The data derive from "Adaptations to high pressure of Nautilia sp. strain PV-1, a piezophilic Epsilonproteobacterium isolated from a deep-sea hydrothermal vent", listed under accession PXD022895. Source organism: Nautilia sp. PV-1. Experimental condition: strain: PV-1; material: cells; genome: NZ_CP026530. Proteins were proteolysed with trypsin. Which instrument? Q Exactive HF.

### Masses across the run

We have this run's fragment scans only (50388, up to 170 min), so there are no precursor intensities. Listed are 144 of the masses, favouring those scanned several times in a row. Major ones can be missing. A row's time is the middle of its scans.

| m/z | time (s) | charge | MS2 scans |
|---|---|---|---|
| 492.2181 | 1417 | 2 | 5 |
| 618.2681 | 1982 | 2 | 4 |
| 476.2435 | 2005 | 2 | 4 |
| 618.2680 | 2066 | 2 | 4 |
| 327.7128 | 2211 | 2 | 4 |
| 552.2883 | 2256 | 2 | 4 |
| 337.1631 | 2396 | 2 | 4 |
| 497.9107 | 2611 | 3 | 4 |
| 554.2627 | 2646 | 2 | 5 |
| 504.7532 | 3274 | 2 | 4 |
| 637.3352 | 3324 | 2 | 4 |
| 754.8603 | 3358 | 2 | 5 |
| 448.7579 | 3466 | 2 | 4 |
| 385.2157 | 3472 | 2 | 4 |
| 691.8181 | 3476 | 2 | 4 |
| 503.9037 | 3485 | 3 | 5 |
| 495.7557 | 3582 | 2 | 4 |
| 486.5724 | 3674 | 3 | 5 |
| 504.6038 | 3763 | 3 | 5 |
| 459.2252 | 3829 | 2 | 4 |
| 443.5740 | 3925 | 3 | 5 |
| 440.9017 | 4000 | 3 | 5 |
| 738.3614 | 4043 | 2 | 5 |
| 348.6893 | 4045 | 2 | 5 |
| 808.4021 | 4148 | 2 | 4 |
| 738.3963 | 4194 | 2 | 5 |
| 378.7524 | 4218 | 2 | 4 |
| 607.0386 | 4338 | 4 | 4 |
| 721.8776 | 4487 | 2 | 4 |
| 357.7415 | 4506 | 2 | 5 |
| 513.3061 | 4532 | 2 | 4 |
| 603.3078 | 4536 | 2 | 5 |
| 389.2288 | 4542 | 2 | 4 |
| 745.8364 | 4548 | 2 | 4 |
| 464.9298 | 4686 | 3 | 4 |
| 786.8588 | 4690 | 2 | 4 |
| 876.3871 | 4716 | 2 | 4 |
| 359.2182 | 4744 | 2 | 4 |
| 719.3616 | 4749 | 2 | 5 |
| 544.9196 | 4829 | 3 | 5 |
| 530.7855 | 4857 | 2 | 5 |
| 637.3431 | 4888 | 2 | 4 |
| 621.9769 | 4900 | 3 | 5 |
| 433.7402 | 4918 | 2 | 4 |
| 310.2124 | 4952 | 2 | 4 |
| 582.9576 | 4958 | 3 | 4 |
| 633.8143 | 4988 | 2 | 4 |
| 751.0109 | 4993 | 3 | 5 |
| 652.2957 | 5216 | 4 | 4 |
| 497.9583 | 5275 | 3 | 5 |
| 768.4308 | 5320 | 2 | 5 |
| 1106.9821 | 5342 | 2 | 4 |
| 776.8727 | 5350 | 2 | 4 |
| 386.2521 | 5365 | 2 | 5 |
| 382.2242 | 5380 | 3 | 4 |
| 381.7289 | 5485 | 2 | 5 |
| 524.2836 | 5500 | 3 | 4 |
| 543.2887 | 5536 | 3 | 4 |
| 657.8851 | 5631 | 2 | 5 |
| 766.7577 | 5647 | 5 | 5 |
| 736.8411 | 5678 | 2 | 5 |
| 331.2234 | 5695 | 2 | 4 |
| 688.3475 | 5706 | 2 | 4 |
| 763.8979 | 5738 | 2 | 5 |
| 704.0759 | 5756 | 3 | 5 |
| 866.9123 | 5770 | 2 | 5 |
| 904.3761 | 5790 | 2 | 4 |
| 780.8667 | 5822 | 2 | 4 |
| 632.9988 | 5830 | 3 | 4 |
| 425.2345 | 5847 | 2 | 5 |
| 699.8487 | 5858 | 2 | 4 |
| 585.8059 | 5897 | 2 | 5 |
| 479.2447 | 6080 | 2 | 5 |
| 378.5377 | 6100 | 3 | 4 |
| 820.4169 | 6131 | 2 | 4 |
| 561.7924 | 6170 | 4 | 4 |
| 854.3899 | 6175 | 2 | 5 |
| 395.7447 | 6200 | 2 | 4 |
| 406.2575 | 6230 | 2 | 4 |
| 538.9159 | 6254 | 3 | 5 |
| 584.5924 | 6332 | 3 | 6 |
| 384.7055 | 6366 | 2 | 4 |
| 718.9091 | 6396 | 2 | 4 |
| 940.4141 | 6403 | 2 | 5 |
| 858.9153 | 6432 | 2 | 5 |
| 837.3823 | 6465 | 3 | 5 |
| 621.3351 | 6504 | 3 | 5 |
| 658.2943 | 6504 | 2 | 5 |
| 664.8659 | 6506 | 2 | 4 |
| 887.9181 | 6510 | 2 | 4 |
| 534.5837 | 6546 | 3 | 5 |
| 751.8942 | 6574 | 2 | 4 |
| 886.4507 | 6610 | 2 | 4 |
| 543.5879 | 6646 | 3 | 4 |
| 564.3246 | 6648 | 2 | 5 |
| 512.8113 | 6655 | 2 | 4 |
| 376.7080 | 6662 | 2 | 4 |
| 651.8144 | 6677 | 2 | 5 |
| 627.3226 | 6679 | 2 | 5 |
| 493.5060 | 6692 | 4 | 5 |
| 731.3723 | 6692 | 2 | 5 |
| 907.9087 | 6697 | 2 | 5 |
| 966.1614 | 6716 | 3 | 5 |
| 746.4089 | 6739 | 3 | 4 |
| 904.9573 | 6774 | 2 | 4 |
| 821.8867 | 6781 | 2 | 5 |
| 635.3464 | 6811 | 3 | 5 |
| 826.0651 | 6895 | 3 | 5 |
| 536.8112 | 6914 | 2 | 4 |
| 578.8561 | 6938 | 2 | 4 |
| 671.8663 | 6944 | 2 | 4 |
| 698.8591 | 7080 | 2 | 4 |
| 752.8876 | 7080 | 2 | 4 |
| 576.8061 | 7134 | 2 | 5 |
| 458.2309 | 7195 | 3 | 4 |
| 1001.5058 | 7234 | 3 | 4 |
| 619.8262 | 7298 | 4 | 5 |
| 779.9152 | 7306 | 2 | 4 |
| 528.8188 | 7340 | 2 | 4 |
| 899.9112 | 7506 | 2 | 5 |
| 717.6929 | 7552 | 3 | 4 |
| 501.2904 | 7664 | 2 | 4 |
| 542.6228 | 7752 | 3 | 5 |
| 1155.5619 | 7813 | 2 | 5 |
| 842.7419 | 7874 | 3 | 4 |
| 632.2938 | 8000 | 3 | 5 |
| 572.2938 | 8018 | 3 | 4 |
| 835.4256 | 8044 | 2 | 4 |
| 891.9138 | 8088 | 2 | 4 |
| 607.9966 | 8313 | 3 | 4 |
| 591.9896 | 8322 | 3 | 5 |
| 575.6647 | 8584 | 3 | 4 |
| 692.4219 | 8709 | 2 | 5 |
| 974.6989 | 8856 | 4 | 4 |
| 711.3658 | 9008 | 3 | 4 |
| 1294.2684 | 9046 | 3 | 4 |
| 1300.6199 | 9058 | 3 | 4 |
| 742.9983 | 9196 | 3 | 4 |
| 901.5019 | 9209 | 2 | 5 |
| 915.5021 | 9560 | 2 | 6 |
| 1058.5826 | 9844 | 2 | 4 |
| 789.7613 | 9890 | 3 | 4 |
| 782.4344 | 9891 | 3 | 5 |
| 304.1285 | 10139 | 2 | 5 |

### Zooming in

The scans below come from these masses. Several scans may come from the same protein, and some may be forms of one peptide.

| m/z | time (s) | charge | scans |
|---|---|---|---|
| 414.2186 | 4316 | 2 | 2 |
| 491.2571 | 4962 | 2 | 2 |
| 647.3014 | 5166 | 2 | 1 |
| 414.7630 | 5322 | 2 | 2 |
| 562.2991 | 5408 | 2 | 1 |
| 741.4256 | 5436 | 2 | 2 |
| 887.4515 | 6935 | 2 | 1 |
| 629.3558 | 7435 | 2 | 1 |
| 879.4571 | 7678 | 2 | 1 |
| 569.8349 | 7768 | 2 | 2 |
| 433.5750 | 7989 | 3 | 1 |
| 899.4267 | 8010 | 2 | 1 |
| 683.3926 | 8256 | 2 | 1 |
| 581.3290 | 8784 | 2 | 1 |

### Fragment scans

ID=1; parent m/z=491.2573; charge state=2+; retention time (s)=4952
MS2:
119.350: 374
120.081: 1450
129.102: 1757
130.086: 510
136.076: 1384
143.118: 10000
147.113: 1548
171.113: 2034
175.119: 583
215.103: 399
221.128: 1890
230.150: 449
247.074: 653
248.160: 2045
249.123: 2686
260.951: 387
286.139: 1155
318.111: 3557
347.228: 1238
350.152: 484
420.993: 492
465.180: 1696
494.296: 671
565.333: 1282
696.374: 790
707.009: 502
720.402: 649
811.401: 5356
Annotation: 147.113 -> y_1 +K | 248.160 -> y_2 +T | 347.228 -> y_3 +V | 494.296 -> y_4 +F | 565.333 -> y_5 +A | 696.374 -> y_6 +M | 811.401 -> y_7 +D | 171.113 -> b_2 +AV | 286.139 -> b_3 +D | 129.102 -> y_1-H2O | 130.086 -> y_1-NH3 | 230.150 -> y_2-H2O | 143.118 -> a_2 | 215.103 -> internal VD | 247.074 -> internal DM | 318.111 -> internal DMA | 350.152 -> internal MAF | 465.180 -> internal DMAF | 120.081 -> imm F
Peptide: AVDMAFVTK, firm, 99%

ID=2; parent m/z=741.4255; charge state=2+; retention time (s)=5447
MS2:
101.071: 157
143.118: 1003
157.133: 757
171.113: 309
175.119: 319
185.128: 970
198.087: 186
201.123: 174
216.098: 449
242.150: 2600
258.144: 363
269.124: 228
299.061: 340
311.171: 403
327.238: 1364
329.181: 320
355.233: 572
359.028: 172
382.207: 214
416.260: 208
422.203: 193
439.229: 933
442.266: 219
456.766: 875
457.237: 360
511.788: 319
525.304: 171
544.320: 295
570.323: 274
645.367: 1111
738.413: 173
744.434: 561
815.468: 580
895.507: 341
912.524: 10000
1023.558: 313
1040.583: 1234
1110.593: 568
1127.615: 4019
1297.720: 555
Annotation: 175.119 -> y_1 +R | 416.260 -> y_3 +QI | 544.320 -> y_4 +Q | 645.367 -> y_5 +T | 744.434 -> y_6 +V | 815.468 -> y_7 +A | 912.524 -> y_8 +P | 456.766 -> y_8++ | 1040.583 -> y_9 +Q | 1127.615 -> y_10 +S | 1297.720 -> y_12 +GI | 185.128 -> b_2 +AL | 242.150 -> b_3 +G | 355.233 -> b_4 +I | 442.266 -> b_5 +S | 570.323 -> b_6 +Q | 738.413 -> b_8 +PA | 1023.558 -> y_9-NH3 | 511.788 -> y_9-H2O++ | 1110.593 -> y_10-NH3 | 157.133 -> a_2 | 327.238 -> a_4 | 143.118 -> internal LG-CO | 171.113 -> internal LG | 198.087 -> internal SQ-H2O | 201.123 -> internal IS | 216.098 -> internal SQ | 258.144 -> internal GIS | 311.171 -> internal ISQ-H2O | 329.181 -> internal ISQ | 457.237 -> internal VTQQ | 101.071 -> imm Q
Peptide: ALGISQPAVTQQIR, firm, 99%

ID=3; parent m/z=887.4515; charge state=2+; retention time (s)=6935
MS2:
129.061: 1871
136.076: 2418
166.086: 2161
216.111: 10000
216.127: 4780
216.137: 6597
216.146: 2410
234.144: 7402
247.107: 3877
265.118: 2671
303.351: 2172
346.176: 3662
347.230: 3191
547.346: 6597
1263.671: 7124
Annotation: 234.144 -> y_2 +SK | 347.230 -> y_3 +I | 547.346 -> y_5 +SI | 1263.671 -> y_12 | 265.118 -> b_2 +YT | 216.137 -> y_2-H2O | 247.107 -> b_2-H2O | 346.176 -> b_3-H2O | 136.076 -> imm Y
Peptide: YTVM[Oxidation]SSSEQVVSIISK, good, 90%

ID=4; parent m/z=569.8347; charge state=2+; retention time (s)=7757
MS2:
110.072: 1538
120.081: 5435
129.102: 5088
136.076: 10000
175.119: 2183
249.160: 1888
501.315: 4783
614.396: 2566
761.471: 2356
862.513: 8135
Annotation: 175.119 -> y_1 +R | 501.315 -> y_4 +VIN | 614.396 -> y_5 +L | 761.471 -> y_6 +F | 862.513 -> y_7 +T | 249.160 -> a_2 | 120.081 -> imm F | 136.076 -> imm Y
Peptide: IYTFLVINR, firm, 99%

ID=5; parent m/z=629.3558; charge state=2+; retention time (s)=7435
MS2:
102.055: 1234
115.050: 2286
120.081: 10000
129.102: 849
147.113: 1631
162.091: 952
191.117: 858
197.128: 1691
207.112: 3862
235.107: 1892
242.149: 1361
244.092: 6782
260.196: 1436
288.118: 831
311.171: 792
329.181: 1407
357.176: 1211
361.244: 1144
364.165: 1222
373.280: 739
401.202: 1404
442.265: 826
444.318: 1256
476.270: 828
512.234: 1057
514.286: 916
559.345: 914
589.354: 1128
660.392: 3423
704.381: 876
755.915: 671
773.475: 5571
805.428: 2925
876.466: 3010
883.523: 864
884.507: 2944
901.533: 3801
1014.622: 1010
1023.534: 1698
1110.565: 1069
Annotation: 147.113 -> y_1 +K | 260.196 -> y_2 +L | 373.280 -> y_3 +L | 444.318 -> y_4 +A | 559.345 -> y_5 +D | 660.392 -> y_6 +T | 773.475 -> y_7 +L | 901.533 -> y_8 +Q | 1014.622 -> y_9 +I | 115.050 -> b_2 +GG | 244.092 -> b_3 +E | 357.176 -> b_4 +I | 129.102 -> y_1-H2O | 883.523 -> y_8-H2O | 884.507 -> y_8-NH3 | 442.265 -> y_8-H2O++ | 329.181 -> a_4 | 242.149 -> internal IQ | 288.118 -> internal TDA | 401.202 -> internal LTDA | 102.055 -> imm E
Peptide: GGEIQLTDALLK, firm, 99%

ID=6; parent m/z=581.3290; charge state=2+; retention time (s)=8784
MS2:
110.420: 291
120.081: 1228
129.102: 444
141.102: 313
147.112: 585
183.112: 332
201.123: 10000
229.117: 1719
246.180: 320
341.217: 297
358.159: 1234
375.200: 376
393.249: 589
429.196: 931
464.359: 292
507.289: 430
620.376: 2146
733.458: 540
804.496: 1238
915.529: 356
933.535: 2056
Annotation: 147.112 -> y_1 +K | 246.180 -> y_2 +V | 393.249 -> y_3 +F | 507.289 -> y_4 +N | 620.376 -> y_5 +L | 733.458 -> y_6 +I | 804.496 -> y_7 +A | 933.535 -> y_8 +E | 229.117 -> b_2 +DI | 358.159 -> b_3 +E | 429.196 -> b_4 +A | 129.102 -> y_1-H2O | 915.529 -> y_8-H2O | 201.123 -> a_2 | 341.217 -> internal ILN | 375.200 -> internal LNF | 120.081 -> imm F
Peptide: DIEAILNFVK, firm, 99%

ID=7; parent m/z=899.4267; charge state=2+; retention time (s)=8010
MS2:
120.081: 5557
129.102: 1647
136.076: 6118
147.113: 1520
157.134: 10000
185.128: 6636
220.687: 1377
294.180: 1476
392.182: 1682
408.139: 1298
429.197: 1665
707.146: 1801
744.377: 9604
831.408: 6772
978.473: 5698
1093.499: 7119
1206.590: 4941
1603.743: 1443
Annotation: 147.113 -> y_1 +K | 744.377 -> y_6 | 831.408 -> y_7 +S | 978.473 -> y_8 +F | 1093.499 -> y_9 +D | 1206.590 -> y_10 +L | 185.128 -> b_2 +AI | 429.197 -> b_4 +ED | 129.102 -> y_1-H2O | 157.134 -> a_2 | 392.182 -> internal DYL | 408.139 -> internal EDY | 120.081 -> imm F | 136.076 -> imm Y
Peptide: AIEDYLDFSPELEEK, firm, 99%

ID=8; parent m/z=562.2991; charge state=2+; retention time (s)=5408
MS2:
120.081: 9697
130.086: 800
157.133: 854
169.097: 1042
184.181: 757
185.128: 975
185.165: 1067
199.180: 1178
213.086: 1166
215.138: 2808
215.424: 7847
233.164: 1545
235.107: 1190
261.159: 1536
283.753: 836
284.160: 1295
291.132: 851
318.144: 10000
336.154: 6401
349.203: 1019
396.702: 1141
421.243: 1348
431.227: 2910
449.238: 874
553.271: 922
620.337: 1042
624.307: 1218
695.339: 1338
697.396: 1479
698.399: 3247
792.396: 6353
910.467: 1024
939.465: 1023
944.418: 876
Annotation: 553.271 -> y_5 | 624.307 -> y_6 +A | 695.339 -> y_7 +A | 792.396 -> y_8 +P | 396.702 -> y_8++ | 939.465 -> y_9 +F | 185.128 -> b_2 +AL | 157.133 -> a_2 | 120.081 -> imm F
Peptide: ALFPAAGYGTR, good, 90%

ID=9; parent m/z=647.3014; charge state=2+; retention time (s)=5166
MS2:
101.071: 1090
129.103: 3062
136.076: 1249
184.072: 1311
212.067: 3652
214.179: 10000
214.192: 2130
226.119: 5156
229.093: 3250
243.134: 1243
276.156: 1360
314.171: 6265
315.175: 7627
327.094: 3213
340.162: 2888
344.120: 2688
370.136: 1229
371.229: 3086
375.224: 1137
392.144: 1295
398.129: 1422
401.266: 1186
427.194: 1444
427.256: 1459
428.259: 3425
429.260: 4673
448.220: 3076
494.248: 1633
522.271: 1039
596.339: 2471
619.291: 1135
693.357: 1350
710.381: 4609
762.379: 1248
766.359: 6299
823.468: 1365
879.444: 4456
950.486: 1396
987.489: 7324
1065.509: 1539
Annotation: 276.156 -> y_2 +EK | 375.224 -> y_3 +V | 619.291 -> y_5 +ED | 766.359 -> y_6 +F | 879.444 -> y_7 +L | 950.486 -> y_8 +A | 1065.509 -> y_9 +D | 229.093 -> b_2 +NN | 344.120 -> b_3 +D | 129.103 -> y_1-H2O | 212.067 -> b_2-NH3 | 327.094 -> b_3-NH3 | 398.129 -> b_4-NH3 | 392.144 -> internal FED
Peptide: NNDALFEDVEK, firm, 99%

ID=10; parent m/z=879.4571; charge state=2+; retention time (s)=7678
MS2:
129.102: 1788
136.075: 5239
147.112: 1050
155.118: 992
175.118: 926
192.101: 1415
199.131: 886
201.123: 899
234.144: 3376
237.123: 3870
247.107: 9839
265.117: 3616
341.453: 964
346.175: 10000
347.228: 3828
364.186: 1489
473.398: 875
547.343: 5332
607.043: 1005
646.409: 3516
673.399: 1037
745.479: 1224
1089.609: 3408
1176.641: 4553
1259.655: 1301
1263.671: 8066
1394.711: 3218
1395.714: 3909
Compared with scan 3, this peptide measures about 15.99 Da lighter. Shared peaks include that scan's b_2, y_2, y_3, y_5 and y_12.
Annotation: 147.112 -> y_1 +K | 234.144 -> y_2 +S | 347.228 -> y_3 +I | 547.343 -> y_5 +SI | 646.409 -> y_6 +V | 745.479 -> y_7 +V | 1089.609 -> y_10 +SEQ | 1176.641 -> y_11 +S | 1263.671 -> y_12 +S | 1394.711 -> y_13 +M | 265.117 -> b_2 +YT | 364.186 -> b_3 +V | 129.102 -> y_1-H2O | 247.107 -> b_2-H2O | 346.175 -> b_3-H2O | 237.123 -> a_2 | 201.123 -> internal TV | 136.075 -> imm Y | 1395.714 -> y_13 isotope
Peptide: YTVMSSSEQVVSIISK, firm, 99%

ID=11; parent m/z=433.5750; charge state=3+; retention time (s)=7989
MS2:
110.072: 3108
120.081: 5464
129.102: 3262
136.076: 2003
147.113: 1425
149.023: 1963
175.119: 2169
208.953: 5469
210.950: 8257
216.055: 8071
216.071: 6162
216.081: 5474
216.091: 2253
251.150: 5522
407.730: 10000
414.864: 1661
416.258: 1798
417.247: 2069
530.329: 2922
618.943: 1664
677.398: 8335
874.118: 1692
Annotation: 175.119 -> y_1 +R | 417.247 -> y_3 +LE | 530.329 -> y_4 +L | 677.398 -> y_5 +F | 407.730 -> y_6++ +H | 110.072 -> imm H | 120.081 -> imm F
Peptide: EEILHFLLER, good, 95%

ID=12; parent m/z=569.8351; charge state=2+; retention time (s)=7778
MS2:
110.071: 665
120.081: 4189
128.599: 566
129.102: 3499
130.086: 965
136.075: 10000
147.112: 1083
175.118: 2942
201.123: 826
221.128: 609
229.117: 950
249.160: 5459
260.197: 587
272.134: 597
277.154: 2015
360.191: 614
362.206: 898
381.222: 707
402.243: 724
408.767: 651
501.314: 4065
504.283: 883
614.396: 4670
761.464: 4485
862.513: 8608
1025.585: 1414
Same precursor as scan 4 and at about the same time. Recurring here: that scan's y_1, y_4, y_5, y_6 and y_7.
Annotation: 175.118 -> y_1 +R | 402.243 -> y_3 +IN | 501.314 -> y_4 +V | 614.396 -> y_5 +L | 761.464 -> y_6 +F | 862.513 -> y_7 +T | 277.154 -> b_2 +IY | 272.134 -> y_2-NH3 | 504.283 -> y_8-H2O++ | 360.191 -> b_3-H2O | 249.160 -> a_2 | 362.206 -> internal TFL | 120.081 -> imm F | 136.075 -> imm Y
Peptide: IYTFLVINR, firm, 99%

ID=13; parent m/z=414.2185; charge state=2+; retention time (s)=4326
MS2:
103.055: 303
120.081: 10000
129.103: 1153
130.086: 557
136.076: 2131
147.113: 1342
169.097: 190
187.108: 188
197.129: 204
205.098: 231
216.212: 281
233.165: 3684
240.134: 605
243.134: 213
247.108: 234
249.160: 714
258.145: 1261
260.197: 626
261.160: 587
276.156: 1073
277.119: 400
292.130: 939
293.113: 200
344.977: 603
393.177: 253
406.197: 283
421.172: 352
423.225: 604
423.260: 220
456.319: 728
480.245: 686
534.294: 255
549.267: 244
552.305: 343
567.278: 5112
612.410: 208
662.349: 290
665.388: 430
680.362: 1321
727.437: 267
Annotation: 147.113 -> y_1 +K | 276.156 -> y_2 +E | 423.225 -> y_3 +F | 480.245 -> y_4 +G | 567.278 -> y_5 +S | 680.362 -> y_6 +L | 261.160 -> b_2 +FL | 129.103 -> y_1-H2O | 130.086 -> y_1-NH3 | 258.145 -> y_2-H2O | 406.197 -> y_3-NH3 | 549.267 -> y_5-H2O | 662.349 -> y_6-H2O | 233.165 -> a_2 | 205.098 -> internal GF | 277.119 -> internal FE | 292.130 -> internal SGF | 421.172 -> internal SGFE | 120.081 -> imm F
Peptide: FLSGFEK, firm, 99%

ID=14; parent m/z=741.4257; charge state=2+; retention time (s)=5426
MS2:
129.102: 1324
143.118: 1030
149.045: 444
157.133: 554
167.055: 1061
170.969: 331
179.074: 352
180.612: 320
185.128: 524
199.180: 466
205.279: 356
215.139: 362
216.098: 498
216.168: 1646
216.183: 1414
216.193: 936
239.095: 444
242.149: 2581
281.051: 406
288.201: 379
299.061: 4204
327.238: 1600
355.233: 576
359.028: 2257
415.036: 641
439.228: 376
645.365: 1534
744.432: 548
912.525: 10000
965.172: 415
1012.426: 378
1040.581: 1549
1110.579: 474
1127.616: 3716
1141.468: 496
The same precursor as scan 2 and at about the same time. Shared peaks include that scan's b_2, b_3, b_4, y_5, y_6, y_8, y_9 and y_10.
Annotation: 288.201 -> y_2 +IR | 645.365 -> y_5 +TQQ | 744.432 -> y_6 +V | 912.525 -> y_8 +PA | 1040.581 -> y_9 +Q | 1127.616 -> y_10 +S | 185.128 -> b_2 +AL | 242.149 -> b_3 +G | 355.233 -> b_4 +I | 1110.579 -> y_10-NH3 | 157.133 -> a_2 | 327.238 -> a_4 | 216.098 -> internal SQ
Peptide: ALGISQPAVTQQIR, firm, 99%

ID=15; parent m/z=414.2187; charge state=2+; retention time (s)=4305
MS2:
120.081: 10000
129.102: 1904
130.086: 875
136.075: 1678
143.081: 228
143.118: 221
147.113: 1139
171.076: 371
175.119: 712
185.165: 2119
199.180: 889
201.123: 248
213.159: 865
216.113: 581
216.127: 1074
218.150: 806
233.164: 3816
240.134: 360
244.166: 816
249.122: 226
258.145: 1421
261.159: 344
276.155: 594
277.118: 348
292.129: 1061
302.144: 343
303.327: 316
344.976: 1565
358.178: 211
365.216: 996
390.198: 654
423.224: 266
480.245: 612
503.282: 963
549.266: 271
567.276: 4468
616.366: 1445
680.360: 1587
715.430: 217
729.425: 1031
Same precursor as scan 13 and at about the same time. The peaks in common include scan 13's b_2, y_1, y_2, y_3, y_4, y_5 and y_6.
Annotation: 147.113 -> y_1 +K | 276.155 -> y_2 +E | 423.224 -> y_3 +F | 480.245 -> y_4 +G | 567.276 -> y_5 +S | 680.360 -> y_6 +L | 261.159 -> b_2 +FL | 129.102 -> y_1-H2O | 130.086 -> y_1-NH3 | 258.145 -> y_2-H2O | 549.266 -> y_5-H2O | 233.164 -> a_2 | 201.123 -> internal LS | 249.122 -> internal FE-CO | 277.118 -> internal FE | 292.129 -> internal SGF | 120.081 -> imm F
Peptide: FLSGFEK, firm, 99%

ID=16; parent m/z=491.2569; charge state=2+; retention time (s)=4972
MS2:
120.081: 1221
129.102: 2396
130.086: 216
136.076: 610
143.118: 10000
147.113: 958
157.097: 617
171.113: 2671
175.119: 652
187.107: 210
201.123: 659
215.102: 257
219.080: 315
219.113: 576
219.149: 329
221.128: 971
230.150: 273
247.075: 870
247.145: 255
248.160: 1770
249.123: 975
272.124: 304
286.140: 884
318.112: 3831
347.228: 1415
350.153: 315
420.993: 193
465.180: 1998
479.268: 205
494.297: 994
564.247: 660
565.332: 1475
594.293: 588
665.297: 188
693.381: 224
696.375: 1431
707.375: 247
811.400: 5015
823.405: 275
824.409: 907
The same precursor as scan 1 and at about the same time. The peaks in common include that scan's b_3, y_1, y_2, y_3, y_4, y_5, y_6 and y_7.
Annotation: 147.113 -> y_1 +K | 248.160 -> y_2 +T | 347.228 -> y_3 +V | 494.297 -> y_4 +F | 565.332 -> y_5 +A | 696.375 -> y_6 +M | 811.400 -> y_7 +D | 171.113 -> b_2 +AV | 286.140 -> b_3 +D | 129.102 -> y_1-H2O | 130.086 -> y_1-NH3 | 230.150 -> y_2-H2O | 143.118 -> a_2 | 187.107 -> internal VD-CO | 201.123 -> internal VT | 215.102 -> internal VD | 219.080 -> internal DM-CO | 219.113 -> internal AF | 219.149 -> internal FV-CO | 247.075 -> internal DM | 247.145 -> internal FV | 318.112 -> internal DMA | 350.153 -> internal MAF | 465.180 -> internal DMAF | 120.081 -> imm F
Peptide: AVDMAFVTK, firm, 99%

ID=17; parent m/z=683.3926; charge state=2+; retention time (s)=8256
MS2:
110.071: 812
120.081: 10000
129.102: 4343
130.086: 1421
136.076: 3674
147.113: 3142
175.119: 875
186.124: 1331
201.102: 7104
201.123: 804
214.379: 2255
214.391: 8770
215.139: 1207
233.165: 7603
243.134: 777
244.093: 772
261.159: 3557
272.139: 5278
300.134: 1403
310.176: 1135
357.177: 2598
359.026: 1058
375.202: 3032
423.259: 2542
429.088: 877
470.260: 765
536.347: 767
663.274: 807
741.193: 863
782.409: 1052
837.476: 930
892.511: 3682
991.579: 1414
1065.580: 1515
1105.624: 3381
Annotation: 147.113 -> y_1 +K | 310.176 -> y_2 +Y | 423.259 -> y_3 +L | 536.347 -> y_4 +I | 892.511 -> y_7 +NEI | 991.579 -> y_8 +V | 1105.624 -> y_9 +N | 261.159 -> b_2 +FL | 375.202 -> b_3 +N | 129.102 -> y_1-H2O | 130.086 -> y_1-NH3 | 233.165 -> a_2 | 215.139 -> internal EI-CO | 243.134 -> internal EI | 244.093 -> internal NE | 357.177 -> internal NEI | 470.260 -> internal NEII | 120.081 -> imm F | 136.076 -> imm Y
Peptide: FLNVNEIILYK, firm, 99%

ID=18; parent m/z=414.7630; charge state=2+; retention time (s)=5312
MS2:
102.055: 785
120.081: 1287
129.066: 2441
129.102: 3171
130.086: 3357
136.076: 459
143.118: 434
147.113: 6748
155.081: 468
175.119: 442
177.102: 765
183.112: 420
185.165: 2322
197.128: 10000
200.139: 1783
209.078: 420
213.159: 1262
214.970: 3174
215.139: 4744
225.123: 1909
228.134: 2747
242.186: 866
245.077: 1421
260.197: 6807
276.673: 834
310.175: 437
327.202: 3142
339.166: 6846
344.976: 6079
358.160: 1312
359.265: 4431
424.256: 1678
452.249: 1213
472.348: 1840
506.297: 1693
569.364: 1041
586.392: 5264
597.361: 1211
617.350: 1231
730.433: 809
Annotation: 147.113 -> y_1 +K | 260.197 -> y_2 +I | 359.265 -> y_3 +V | 472.348 -> y_4 +L | 586.392 -> y_5 +N | 129.102 -> y_1-H2O | 130.086 -> y_1-NH3 | 242.186 -> y_2-H2O | 569.364 -> y_5-NH3 | 225.123 -> b_2-H2O | 339.166 -> b_3-H2O | 452.249 -> b_4-H2O | 102.055 -> a_1 | 215.139 -> a_2 | 185.165 -> internal LV-CO | 200.139 -> internal IN-CO | 213.159 -> internal LV | 228.134 -> internal IN | 327.202 -> internal NLV
Peptide: EINLVIK, good, 95%

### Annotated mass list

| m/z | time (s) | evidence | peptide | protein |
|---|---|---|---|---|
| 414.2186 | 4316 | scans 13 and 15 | FLSGFEK | Transcriptional regulator (B9L8F7) |
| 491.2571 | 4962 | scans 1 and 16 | AVDMAFVTK | Transcriptional regulator (B9L8F7) |
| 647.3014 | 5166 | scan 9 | NNDALFEDVEK | Transcriptional regulator (B9L8F7) |
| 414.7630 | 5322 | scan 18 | EINLVIK | Transcriptional regulator (B9L8F7) |
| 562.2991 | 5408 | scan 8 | ALFPAAGYGTR | galU |
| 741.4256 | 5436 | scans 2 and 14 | ALGISQPAVTQQIR | Transcriptional regulator (B9L8F7) |
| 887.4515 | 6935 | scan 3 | YTVM[Oxidation]SSSEQVVSIISK | Transcriptional regulator (B9L8F7) |
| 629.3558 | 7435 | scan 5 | GGEIQLTDALLK | galU |
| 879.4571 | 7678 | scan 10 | YTVMSSSEQVVSIISK | Transcriptional regulator (B9L8F7) |
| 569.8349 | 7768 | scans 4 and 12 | IYTFLVINR | Transcriptional regulator (B9L8F7) |
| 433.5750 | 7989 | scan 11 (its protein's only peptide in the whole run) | EEILHFLLER | PD-(D/E)XK endonuclease-like domain-containing protein (B9L8A1) (rests on one peptide) |
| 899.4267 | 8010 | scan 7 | AIEDYLDFSPELEEK | galU |
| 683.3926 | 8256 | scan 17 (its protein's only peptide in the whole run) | FLNVNEIILYK | Nucleoside phosphorylase domain-containing protein (B9L8J0) (rests on one peptide) |
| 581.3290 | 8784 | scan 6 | DIEAILNFVK | Transcriptional regulator (B9L8F7) |

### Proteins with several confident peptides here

- Scans 1, 2, 3, 4, 6, 9, 10, 12, 13, 14, 15, 16 and 18: 8 peptides of Transcriptional regulator (NAMH_0497, B9L8F7, Nautilia profundicola). These scans cover residues 9-17, 27-40, 77-83, 122-139, 141-149, 228-243 and 279-288 of its 289 residues.
- Scans 5, 7 and 8: 3 peptides of UTP--glucose-1-phosphate uridylyltransferase (galU, B9L6I5, Nautilia profundicola). These scans cover residues 5-15, 61-75 and 221-232 of its 270 residues.